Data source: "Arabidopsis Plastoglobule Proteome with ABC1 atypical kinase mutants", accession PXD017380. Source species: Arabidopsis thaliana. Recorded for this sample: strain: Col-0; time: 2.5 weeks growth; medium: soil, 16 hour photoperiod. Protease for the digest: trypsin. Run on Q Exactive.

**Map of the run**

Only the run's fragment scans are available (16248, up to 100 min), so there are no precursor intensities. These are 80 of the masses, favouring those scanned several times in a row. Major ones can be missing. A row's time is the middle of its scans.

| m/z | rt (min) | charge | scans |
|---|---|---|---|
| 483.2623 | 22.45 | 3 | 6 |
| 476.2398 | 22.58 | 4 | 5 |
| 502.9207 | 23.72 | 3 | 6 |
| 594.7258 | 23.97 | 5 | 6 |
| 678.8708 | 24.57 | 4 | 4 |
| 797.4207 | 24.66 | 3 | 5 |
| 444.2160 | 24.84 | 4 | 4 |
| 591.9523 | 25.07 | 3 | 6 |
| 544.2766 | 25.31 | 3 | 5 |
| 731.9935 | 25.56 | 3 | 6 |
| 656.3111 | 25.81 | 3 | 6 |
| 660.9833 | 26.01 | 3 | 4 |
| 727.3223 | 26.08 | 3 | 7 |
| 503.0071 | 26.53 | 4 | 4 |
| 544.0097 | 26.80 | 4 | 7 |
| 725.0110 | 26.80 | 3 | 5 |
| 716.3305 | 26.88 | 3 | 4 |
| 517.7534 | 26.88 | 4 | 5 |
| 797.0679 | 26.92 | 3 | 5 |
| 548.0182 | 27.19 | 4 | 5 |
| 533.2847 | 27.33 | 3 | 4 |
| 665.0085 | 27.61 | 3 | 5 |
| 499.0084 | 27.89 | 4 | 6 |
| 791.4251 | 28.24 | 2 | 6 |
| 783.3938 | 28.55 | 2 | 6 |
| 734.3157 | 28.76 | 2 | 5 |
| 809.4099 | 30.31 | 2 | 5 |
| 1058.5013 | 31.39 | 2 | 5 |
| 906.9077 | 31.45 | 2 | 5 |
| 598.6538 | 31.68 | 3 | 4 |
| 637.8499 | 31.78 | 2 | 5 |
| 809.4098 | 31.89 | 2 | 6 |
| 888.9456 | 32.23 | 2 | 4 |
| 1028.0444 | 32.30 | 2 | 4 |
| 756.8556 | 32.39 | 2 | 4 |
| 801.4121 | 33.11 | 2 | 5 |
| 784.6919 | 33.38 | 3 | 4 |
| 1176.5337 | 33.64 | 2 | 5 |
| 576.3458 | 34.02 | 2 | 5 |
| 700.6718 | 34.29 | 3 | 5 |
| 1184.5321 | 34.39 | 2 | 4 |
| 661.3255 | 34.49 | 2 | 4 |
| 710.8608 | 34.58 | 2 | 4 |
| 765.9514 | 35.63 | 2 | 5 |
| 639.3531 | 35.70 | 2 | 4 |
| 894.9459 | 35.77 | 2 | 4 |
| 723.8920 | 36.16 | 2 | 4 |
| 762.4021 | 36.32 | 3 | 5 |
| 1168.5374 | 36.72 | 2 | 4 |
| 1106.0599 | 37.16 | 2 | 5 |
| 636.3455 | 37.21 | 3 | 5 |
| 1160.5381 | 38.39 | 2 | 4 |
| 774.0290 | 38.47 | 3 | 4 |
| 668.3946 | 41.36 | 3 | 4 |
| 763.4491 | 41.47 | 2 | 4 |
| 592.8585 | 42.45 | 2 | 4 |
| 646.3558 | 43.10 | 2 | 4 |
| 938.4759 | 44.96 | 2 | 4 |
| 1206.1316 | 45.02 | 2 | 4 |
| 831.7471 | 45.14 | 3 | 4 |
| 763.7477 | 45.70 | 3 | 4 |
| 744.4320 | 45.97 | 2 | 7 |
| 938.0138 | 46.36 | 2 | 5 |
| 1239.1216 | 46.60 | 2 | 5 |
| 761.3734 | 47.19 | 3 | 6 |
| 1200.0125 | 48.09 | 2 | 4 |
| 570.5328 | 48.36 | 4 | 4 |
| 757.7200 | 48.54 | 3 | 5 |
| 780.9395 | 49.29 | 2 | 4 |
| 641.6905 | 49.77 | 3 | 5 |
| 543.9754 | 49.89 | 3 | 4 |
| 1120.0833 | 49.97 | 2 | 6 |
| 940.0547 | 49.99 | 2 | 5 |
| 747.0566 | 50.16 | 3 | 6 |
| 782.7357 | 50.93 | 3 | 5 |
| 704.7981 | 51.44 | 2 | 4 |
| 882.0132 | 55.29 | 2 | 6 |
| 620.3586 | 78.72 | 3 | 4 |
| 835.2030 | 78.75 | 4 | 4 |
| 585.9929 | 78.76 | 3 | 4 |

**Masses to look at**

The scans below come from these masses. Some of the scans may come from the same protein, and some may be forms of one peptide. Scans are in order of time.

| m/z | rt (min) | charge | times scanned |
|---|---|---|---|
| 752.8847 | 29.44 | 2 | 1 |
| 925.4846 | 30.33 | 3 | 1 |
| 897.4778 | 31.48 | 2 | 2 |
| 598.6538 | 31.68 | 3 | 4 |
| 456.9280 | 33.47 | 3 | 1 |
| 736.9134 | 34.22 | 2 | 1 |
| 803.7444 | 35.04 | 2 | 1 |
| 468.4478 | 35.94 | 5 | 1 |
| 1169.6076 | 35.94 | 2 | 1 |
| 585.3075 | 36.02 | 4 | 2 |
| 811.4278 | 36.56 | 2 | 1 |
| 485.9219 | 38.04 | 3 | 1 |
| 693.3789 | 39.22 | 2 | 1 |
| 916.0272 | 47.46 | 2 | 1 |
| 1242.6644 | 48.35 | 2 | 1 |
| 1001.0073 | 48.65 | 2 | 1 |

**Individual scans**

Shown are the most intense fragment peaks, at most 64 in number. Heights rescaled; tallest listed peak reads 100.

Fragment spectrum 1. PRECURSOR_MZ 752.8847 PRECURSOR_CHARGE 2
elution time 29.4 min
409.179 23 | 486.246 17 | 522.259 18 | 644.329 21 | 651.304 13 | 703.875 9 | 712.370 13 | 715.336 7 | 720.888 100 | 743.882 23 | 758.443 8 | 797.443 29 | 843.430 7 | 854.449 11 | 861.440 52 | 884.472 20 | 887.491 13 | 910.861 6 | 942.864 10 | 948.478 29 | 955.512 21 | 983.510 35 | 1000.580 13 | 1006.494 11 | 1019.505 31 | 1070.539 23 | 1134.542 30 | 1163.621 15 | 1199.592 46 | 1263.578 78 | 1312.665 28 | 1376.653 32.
Assignments: 409.18 -> y3; 522.26 -> y4; 651.30 -> y5; 861.44 -> y7; 948.48 -> y8; 1019.51 -> y9; 1134.54 -> y10; 1263.58 -> y11; 1376.65 -> y12; 644.33 -> b6; 854.45 -> b8; 983.51 -> b9; 797.44 -> y7-CH4SO; 843.43 -> y7-H2O; 884.47 -> y8-CH4SO; 1070.54 -> y10-CH4SO; 1312.67 -> y12-CH4SO; 955.51 -> a9; 720.89 -> precursor-CH4SO²⁺; 743.88 -> precursor-H2O²⁺; 715.34 -> internal PLEIM[+15.9949]D
Best candidate: KLEDASPLEIM[+15.9949]DK (confidence 99%)
Source protein: 5'-adenylylsulfate reductase 2, chloroplastic (APR2, P92981)

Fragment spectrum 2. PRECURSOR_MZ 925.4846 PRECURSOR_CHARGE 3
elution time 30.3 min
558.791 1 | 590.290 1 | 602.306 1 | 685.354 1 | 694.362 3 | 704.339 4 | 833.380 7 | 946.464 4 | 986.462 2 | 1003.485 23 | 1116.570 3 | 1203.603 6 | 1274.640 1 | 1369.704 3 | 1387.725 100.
Assignments: no assignments
Best candidate: unidentified

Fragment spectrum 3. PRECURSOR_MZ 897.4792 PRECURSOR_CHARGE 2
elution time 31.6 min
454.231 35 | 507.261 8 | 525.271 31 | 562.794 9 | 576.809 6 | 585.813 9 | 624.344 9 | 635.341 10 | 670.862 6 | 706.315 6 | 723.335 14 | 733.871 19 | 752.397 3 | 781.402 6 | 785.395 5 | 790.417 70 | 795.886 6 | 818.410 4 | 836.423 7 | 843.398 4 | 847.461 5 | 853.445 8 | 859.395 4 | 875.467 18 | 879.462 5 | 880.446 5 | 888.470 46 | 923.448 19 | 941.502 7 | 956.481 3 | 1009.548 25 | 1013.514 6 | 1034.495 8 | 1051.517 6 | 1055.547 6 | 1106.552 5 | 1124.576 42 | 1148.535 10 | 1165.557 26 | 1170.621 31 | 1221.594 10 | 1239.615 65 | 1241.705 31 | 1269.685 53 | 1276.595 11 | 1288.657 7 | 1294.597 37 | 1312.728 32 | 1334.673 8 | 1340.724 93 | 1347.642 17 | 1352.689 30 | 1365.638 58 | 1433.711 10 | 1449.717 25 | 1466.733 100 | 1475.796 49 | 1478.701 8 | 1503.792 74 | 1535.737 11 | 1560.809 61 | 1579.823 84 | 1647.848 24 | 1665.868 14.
Assignments: 454.23 -> y4; 525.27 -> y5; 624.34 -> y6; 752.40 -> y7; 853.45 -> y8; 1009.55 -> y9; 1124.58 -> y10; 562.79 -> y10²⁺; 1239.62 -> y11; 1352.69 -> y12; 1466.73 -> y13; 733.87 -> y13²⁺; 1579.82 -> y14; 790.42 -> y14²⁺; 941.50 -> b8; 1170.62 -> b10; 585.81 -> b10²⁺; 1269.69 -> b11; 635.34 -> b11²⁺; 1340.72 -> b12; 670.86 -> b12²⁺; 1503.79 -> b13; 1560.81 -> b14; 1647.85 -> b15; 507.26 -> y5-H2O; 836.42 -> y8-NH3; 1106.55 -> y10-H2O; 1221.59 -> y11-H2O; 1334.67 -> y12-H2O; 1449.72 -> y13-NH3; 781.40 -> y14-H2O²⁺; 576.81 -> b10-H2O²⁺; 1312.73 -> a12; 1475.80 -> a13; 888.47 -> precursor-H2O²⁺
Best candidate: TIINLDDRTQVAYGSK (confidence 99%)
Source protein: Sedoheptulose-1,7-bisphosphatase, chloroplastic (At3g55800, P46283)

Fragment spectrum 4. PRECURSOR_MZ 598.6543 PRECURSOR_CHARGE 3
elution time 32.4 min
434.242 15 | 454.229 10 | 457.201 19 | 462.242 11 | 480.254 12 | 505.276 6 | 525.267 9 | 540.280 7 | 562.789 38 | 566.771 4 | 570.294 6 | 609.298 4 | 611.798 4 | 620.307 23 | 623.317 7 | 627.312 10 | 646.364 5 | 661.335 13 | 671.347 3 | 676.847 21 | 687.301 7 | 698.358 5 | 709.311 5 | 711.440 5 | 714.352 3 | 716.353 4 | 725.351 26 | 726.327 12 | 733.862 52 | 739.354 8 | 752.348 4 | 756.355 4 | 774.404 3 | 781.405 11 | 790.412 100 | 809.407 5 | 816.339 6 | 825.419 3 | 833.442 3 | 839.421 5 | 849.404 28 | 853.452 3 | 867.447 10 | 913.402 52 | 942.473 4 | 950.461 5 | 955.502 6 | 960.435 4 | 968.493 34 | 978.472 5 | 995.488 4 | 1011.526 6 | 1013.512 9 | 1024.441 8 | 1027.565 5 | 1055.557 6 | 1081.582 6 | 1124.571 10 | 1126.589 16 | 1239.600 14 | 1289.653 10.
Same neutral mass as scan 3, at another charge. Recurring here: that scan's y4, y5, y8, y10, y10²⁺, y11, y13²⁺ and y14²⁺.
Assignments: 454.23 -> y4; 525.27 -> y5; 853.45 -> y8; 505.28 -> y9²⁺; 1124.57 -> y10; 562.79 -> y10²⁺; 1239.60 -> y11; 620.31 -> y11²⁺; 676.85 -> y12²⁺; 733.86 -> y13²⁺; 790.41 -> y14²⁺; 611.80 -> y11-NH3²⁺; 725.35 -> y13-NH3²⁺; 781.41 -> y14-H2O²⁺
Best candidate: TIINLDDRTQVAYGSK (confidence 99%)
Source protein: Sedoheptulose-1,7-bisphosphatase, chloroplastic (At3g55800, P46283)
Probably mixed in: EGPPVFEQPEM[+15.9949]TYEK (3+), giving 627.31 -> b6; 687.30 -> y5; 756.36 -> b7; 913.40 -> y7

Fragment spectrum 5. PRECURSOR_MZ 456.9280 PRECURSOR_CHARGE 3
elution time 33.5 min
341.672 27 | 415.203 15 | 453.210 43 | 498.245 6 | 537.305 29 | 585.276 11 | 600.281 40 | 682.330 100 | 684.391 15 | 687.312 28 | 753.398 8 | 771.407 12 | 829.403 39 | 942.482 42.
Assignments: 498.25 -> y4; 585.28 -> y5; 682.33 -> y6; 341.67 -> y6²⁺; 829.40 -> y7; 415.20 -> y7²⁺; 942.48 -> y8
Best candidate: LITVLFPSHGER (confidence 90%)
Source protein: S-sulfo-L-cysteine synthase (O-acetyl-L-serine-dependent), chloroplastic (CS26, O22682)

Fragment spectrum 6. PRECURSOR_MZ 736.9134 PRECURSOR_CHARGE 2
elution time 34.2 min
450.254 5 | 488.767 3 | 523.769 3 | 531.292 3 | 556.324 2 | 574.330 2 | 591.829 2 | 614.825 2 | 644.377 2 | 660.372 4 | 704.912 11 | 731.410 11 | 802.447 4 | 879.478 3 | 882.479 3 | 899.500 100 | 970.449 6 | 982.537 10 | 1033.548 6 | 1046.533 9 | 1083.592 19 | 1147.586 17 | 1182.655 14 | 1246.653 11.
Assignments: 531.29 -> y4; 644.38 -> y5; 731.41 -> y6; 802.45 -> y7; 899.50 -> y8; 450.25 -> y8²⁺; 1046.53 -> y9; 523.77 -> y9²⁺; 1147.59 -> y10; 1246.65 -> y11; 574.33 -> b5; 882.48 -> y8-NH3; 982.54 -> y9-CH4SO; 1083.59 -> y10-CH4SO; 1182.66 -> y11-CH4SO; 614.83 -> y11-H2O²⁺; 556.32 -> b5-H2O; 704.91 -> precursor-CH4SO²⁺
Best candidate: LIVTM[+15.9949]PASINIER (confidence 99%)
Source protein: S-sulfo-L-cysteine synthase (O-acetyl-L-serine-dependent), chloroplastic (CS26, O22682)

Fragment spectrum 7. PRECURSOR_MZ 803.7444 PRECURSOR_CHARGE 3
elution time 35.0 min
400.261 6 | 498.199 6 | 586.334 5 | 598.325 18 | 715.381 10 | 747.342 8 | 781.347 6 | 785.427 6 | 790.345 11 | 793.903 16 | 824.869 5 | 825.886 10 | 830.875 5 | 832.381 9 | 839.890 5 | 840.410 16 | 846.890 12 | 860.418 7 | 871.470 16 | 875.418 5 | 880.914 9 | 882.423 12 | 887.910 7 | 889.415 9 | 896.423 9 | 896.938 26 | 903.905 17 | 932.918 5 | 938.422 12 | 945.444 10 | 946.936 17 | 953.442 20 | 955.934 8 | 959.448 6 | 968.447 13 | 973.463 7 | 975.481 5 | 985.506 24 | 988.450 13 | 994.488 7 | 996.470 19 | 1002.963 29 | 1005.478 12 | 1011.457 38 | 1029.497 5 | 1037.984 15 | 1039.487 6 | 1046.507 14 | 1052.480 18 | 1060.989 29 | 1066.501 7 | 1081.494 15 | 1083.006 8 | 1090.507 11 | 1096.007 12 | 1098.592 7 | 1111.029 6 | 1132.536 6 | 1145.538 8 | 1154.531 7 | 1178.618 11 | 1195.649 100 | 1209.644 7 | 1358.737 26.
Assignments: 400.26 -> y3; 586.33 -> y5; 715.38 -> y6; 871.47 -> y8; 985.51 -> y9; 1098.59 -> y10; 1195.65 -> y11; 598.33 -> y11²⁺; 1083.01 -> b22²⁺; 1178.62 -> y11-NH3; 498.20 -> b6-H2O; 896.42 -> b10-H2O
Best candidate: ENGTGGVLGEEGLPLNGVEADRPK at M+1 (confidence 90%)
Source protein: Monogalactosyldiacylglycerol synthase 1, chloroplastic (MGD1, O81770)

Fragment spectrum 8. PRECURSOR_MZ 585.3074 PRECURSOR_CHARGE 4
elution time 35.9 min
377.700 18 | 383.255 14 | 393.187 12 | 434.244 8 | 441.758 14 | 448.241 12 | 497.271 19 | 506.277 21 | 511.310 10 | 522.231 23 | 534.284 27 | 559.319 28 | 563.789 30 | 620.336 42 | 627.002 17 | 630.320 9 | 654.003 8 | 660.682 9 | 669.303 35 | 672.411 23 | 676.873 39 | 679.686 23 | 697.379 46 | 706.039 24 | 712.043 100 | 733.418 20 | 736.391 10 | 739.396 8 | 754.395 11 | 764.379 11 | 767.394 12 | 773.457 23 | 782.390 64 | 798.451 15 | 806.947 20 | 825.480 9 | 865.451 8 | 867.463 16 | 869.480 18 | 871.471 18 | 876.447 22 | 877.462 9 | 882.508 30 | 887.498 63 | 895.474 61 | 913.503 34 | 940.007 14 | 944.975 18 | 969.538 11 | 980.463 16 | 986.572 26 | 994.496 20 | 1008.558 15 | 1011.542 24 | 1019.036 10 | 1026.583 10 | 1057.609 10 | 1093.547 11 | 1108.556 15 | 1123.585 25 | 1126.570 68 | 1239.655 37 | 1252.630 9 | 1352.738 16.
Assignments: 511.31 -> y4; 697.38 -> y5; 825.48 -> y6; 882.51 -> y7; 441.76 -> y7²⁺; 1011.54 -> y8; 506.28 -> y8²⁺; 1126.57 -> y9; 563.79 -> y9²⁺; 1239.66 -> y10; 620.34 -> y10²⁺; 1352.74 -> y11; 676.87 -> y11²⁺; 733.42 -> y12²⁺; 806.95 -> y13²⁺; 871.47 -> y14²⁺; 940.01 -> y15²⁺; 627.00 -> y15³⁺; 660.68 -> y16³⁺; 1019.04 -> y17²⁺; 679.69 -> y17³⁺; 712.04 -> y18³⁺; 534.28 -> y18⁴⁺; 497.27 -> y8-H2O²⁺; 1108.56 -> y9-H2O; 798.45 -> y13-NH3²⁺; 393.19 -> internal PGTH; 522.23 -> internal PGTHE; 669.30 -> internal PGTHEF
Best candidate: GFPGTHEFLLLDEGKWQHVK (confidence 99%)
Source protein: Sedoheptulose-1,7-bisphosphatase, chloroplastic (At3g55800, P46283)

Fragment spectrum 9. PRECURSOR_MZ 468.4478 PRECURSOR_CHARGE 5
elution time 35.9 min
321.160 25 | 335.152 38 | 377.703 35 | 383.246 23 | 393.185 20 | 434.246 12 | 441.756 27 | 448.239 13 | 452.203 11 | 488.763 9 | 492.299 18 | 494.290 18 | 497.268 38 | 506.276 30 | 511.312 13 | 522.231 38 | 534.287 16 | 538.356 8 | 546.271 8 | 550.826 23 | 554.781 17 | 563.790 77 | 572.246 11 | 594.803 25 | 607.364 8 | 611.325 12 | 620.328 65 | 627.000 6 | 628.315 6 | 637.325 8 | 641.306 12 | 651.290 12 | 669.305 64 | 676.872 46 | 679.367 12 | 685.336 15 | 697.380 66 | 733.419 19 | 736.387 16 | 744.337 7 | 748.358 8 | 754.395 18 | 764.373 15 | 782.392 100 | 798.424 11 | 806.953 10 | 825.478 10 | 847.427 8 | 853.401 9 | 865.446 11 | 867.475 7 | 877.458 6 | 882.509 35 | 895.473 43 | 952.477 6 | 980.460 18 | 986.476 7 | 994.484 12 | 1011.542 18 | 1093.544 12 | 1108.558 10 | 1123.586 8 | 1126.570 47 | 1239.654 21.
The same neutral mass as scan 8, in a different charge state and at about the same time. Shared peaks include scan 8's y9, y9²⁺, y10, y10²⁺, y11²⁺, y12²⁺, y13²⁺ and y15³⁺.
Assignments: 383.25 -> y3; 511.31 -> y4; 697.38 -> y5; 825.48 -> y6; 882.51 -> y7; 441.76 -> y7²⁺; 1011.54 -> y8; 506.28 -> y8²⁺; 1126.57 -> y9; 563.79 -> y9²⁺; 1239.65 -> y10; 620.33 -> y10²⁺; 676.87 -> y11²⁺; 733.42 -> y12²⁺; 806.95 -> y13²⁺; 627.00 -> y15³⁺; 986.48 -> b9; 497.27 -> y8-H2O²⁺; 1108.56 -> y9-H2O; 554.78 -> y9-H2O²⁺; 611.33 -> y10-H2O²⁺; 798.42 -> y13-NH3²⁺; 748.36 -> b14-H2O²⁺; 452.20 -> internal WQH; 522.23 -> internal PGTHE; 669.31 -> internal PGTHEF
Best candidate: GFPGTHEFLLLDEGKWQHVK (confidence 99%)
Source protein: Sedoheptulose-1,7-bisphosphatase, chloroplastic (At3g55800, P46283)

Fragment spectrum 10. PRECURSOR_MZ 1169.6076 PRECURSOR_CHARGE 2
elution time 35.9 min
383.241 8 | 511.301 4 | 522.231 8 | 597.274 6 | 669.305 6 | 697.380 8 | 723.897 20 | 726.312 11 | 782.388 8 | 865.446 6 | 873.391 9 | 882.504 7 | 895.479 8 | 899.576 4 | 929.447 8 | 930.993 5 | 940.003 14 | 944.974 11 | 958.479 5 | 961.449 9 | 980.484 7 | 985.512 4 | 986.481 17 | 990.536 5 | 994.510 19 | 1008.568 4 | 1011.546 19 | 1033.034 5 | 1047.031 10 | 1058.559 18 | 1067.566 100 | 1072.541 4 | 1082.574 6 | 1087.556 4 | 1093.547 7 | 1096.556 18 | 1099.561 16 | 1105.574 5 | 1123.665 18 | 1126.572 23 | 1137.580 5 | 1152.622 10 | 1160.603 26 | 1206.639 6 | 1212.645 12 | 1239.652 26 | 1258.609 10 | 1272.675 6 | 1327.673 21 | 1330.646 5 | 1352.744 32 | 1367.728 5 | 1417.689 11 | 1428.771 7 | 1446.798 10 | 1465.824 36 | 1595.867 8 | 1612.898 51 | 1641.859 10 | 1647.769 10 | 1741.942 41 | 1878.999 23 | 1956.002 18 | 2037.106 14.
The same neutral mass as scan 8, in a different charge state and at about the same time. The peaks in common include scan 8's y4, y5, y7, y8, y9, y10, y11 and y15²⁺.
Assignments: 383.24 -> y3; 511.30 -> y4; 697.38 -> y5; 882.50 -> y7; 1011.55 -> y8; 1126.57 -> y9; 1239.65 -> y10; 1352.74 -> y11; 1465.82 -> y12; 1612.90 -> y13; 1741.94 -> y14; 1879.00 -> y15; 940.00 -> y15²⁺; 990.54 -> y16²⁺; 2037.11 -> y17; 1067.57 -> y18²⁺; 597.27 -> b6; 726.31 -> b7; 873.39 -> b8; 986.48 -> b9; 1099.56 -> b10; 1212.65 -> b11; 1327.67 -> b12; 1641.86 -> b15; 1956.00 -> b17; 1047.03 -> b18²⁺; 1096.56 -> b19²⁺; 994.51 -> y8-NH3; 1595.87 -> y13-NH3; 930.99 -> y15-H2O²⁺; 1058.56 -> y18-H2O²⁺; 1087.56 -> b19-H2O²⁺; 958.48 -> a9; 1160.60 -> precursor-H2O²⁺; 522.23 -> internal PGTHE; 669.31 -> internal PGTHEF
Best candidate: GFPGTHEFLLLDEGKWQHVK (confidence 99%)
Source protein: Sedoheptulose-1,7-bisphosphatase, chloroplastic (At3g55800, P46283)

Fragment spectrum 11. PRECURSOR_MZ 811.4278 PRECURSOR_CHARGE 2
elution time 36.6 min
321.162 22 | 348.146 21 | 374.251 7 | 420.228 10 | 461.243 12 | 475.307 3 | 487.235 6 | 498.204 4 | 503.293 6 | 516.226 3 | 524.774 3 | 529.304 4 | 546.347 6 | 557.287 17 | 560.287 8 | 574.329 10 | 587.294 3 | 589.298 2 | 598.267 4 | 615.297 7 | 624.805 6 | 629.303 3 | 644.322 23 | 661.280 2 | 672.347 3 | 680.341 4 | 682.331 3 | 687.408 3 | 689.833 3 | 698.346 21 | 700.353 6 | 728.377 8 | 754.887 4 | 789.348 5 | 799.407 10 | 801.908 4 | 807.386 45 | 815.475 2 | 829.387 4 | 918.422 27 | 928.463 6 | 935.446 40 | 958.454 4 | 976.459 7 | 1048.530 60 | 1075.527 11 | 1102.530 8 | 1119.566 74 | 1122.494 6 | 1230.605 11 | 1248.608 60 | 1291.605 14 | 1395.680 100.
Assignments: 321.16 -> y2; 420.23 -> y3; 557.29 -> y4; 644.32 -> y5; 807.39 -> y6; 935.45 -> y7; 1048.53 -> y8; 524.77 -> y8²⁺; 1119.57 -> y9; 560.29 -> y9²⁺; 1248.61 -> y10; 624.81 -> y10²⁺; 1395.68 -> y11; 698.35 -> y11²⁺; 754.89 -> y12²⁺; 374.25 -> b3; 503.29 -> b4; 574.33 -> b5; 687.41 -> b6; 815.48 -> b7; 918.42 -> y7-NH3; 1102.53 -> y9-NH3; 1230.61 -> y10-H2O; 689.83 -> y11-NH3²⁺; 461.24 -> internal LFEA; 487.24 -> internal YSHV; 516.23 -> internal QYSH
Best candidate: LLFEALQYSHVC[+71.0371]K (confidence 75%)
Source protein: Sedoheptulose-1,7-bisphosphatase, chloroplastic (At3g55800, P46283), if the peptide is right

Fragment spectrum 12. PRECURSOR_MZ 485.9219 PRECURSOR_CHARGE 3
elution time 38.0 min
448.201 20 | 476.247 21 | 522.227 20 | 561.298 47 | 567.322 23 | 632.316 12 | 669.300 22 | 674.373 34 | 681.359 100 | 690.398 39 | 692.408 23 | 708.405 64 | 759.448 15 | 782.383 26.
Assignments: 448.20 -> y4; 561.30 -> y5; 674.37 -> y6; 522.23 -> b5; 669.30 -> b6; 782.38 -> b7
Best candidate: PGTHEFLLLDEGK (confidence 90%)
Source protein: Sedoheptulose-1,7-bisphosphatase, chloroplastic (At3g55800, P46283)

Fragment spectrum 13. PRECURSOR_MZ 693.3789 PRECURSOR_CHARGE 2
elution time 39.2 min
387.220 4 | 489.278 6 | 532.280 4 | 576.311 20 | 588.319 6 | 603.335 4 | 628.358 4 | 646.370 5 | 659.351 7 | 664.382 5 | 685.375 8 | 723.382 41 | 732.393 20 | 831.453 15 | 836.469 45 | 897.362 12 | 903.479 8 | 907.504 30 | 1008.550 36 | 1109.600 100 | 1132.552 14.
Assignments: 489.28 -> y4; 576.31 -> y5; 723.38 -> y6; 836.47 -> y7; 907.50 -> y8; 1008.55 -> y9; 1109.60 -> y10; 603.34 -> y11-NH3²⁺; 532.28 -> b5-H2O
Best candidate: YITTALFSSINR (confidence 99%)
Source protein: S-sulfo-L-cysteine synthase (O-acetyl-L-serine-dependent), chloroplastic (CS26, O22682)

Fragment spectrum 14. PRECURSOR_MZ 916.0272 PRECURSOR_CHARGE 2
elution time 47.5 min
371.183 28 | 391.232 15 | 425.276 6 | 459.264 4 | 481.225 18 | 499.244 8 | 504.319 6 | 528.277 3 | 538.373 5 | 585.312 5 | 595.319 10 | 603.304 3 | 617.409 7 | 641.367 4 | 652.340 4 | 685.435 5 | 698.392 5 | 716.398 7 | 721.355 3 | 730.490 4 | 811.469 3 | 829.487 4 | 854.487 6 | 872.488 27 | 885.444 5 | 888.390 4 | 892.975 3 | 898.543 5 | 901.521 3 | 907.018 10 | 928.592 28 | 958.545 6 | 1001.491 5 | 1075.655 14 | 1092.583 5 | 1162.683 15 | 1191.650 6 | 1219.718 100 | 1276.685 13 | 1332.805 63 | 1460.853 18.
Assignments: 391.23 -> y3; 504.32 -> y4; 617.41 -> y5; 730.49 -> y6; 928.59 -> y8; 1075.66 -> y9; 1162.68 -> y10; 1219.72 -> y11; 1332.81 -> y12; 1460.85 -> y13; 499.24 -> b4; 595.32 -> b5-NH3; 652.34 -> b6-NH3; 885.44 -> b8-H2O; 907.02 -> precursor-H2O²⁺; 425.28 -> internal PTIL; 459.26 -> internal FPTI
Best candidate: QELQLGSFPTILLFPK (confidence 99%)
Source protein: 5'-adenylylsulfate reductase 2, chloroplastic (APR2, P92981)

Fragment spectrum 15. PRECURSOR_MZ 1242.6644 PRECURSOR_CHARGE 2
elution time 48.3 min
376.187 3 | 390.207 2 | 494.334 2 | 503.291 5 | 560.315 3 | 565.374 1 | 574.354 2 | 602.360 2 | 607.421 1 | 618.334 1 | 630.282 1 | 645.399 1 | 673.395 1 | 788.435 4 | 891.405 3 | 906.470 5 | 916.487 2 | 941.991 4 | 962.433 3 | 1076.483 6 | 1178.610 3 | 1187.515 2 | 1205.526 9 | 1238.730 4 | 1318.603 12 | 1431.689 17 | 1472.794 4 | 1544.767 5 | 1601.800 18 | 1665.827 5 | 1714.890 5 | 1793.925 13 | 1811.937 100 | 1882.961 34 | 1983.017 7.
Assignments: 630.28 -> y6; 891.41 -> y9; 962.43 -> y10; 1076.48 -> y11; 1205.53 -> y12; 1318.60 -> y13; 1431.69 -> y14; 1544.77 -> y15; 1601.80 -> y16; 1714.89 -> y17; 1811.94 -> y18; 906.47 -> y18²⁺; 1882.96 -> y19; 941.99 -> y19²⁺; 503.29 -> b4; 602.36 -> b5; 673.40 -> b6; 1187.52 -> y12-H2O; 1793.93 -> y18-H2O; 645.40 -> a6; 376.19 -> internal FEV; 390.21 -> internal LFE; 494.33 -> internal PLGLL; 607.42 -> internal PLGLLI
Best candidate: LLFEVAPLGLLIENAGGFSSDGHK (confidence 99%)
Source protein: Sedoheptulose-1,7-bisphosphatase, chloroplastic (At3g55800, P46283)

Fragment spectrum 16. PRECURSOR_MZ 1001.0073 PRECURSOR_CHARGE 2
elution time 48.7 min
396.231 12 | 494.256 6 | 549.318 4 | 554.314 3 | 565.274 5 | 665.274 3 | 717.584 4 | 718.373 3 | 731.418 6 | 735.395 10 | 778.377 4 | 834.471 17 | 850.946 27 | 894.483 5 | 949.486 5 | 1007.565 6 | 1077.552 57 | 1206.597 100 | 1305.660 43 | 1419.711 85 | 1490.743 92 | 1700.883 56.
Assignments: 549.32 -> y4; 735.40 -> y5; 834.47 -> y6; 949.49 -> y7; 1077.55 -> y9; 1206.60 -> y10; 1305.66 -> y11; 1419.71 -> y12; 1490.74 -> y13; 1700.88 -> y15; 850.95 -> y15²⁺; 718.37 -> y5-NH3; 565.27 -> b5-NH3
Best candidate: WNPLANVEGADVWNFLR (confidence 99%)
Source protein: 5'-adenylylsulfate reductase 2, chloroplastic (APR2, P92981)

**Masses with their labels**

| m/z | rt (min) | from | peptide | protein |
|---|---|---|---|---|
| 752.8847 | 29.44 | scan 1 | KLEDASPLEIM[+15.9949]DK | APR2 |
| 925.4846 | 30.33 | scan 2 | no label | - |
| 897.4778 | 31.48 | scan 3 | TIINLDDRTQVAYGSK | At3g55800 |
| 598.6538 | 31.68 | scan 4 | TIINLDDRTQVAYGSK | At3g55800 |
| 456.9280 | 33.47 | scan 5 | LITVLFPSHGER | CS26 |
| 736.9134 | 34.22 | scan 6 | LIVTM[+15.9949]PASINIER | CS26 |
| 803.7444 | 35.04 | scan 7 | ENGTGGVLGEEGLPLNGVEADRPK at M+1 | MGD1 |
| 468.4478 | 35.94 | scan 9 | GFPGTHEFLLLDEGKWQHVK | At3g55800 |
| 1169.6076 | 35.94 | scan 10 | GFPGTHEFLLLDEGKWQHVK | At3g55800 |
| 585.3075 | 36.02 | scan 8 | GFPGTHEFLLLDEGKWQHVK | At3g55800 |
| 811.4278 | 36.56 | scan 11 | LLFEALQYSHVC[+71.0371]K (uncertain) | At3g55800, if the peptide is right |
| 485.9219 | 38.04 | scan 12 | PGTHEFLLLDEGK | At3g55800 |
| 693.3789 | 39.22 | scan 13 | YITTALFSSINR | CS26 |
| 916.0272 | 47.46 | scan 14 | QELQLGSFPTILLFPK | APR2 |
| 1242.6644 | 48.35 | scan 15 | LLFEVAPLGLLIENAGGFSSDGHK | At3g55800 |
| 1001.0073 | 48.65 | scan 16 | WNPLANVEGADVWNFLR | APR2 |

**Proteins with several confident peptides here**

- Scans 1, 14 and 16: 3 peptides of 5'-adenylylsulfate reductase 2, chloroplastic (APR2, P92981). These scans cover residues 91-103, 251-267 and 413-428 of its 454 residues.
- Scans 3, 4, 8, 9, 10, 12 and 15: 4 peptides of Sedoheptulose-1,7-bisphosphatase, chloroplastic (At3g55800, P46283). These scans cover residues 231-250, 324-347 and 353-368 of its 393 residues. Scan 11 may belong here too.
- Scans 5, 6 and 13: 3 peptides of S-sulfo-L-cysteine synthase (O-acetyl-L-serine-dependent), chloroplastic (CS26, O22682). These scans cover residues 187-199 and 374-397 of its 404 residues.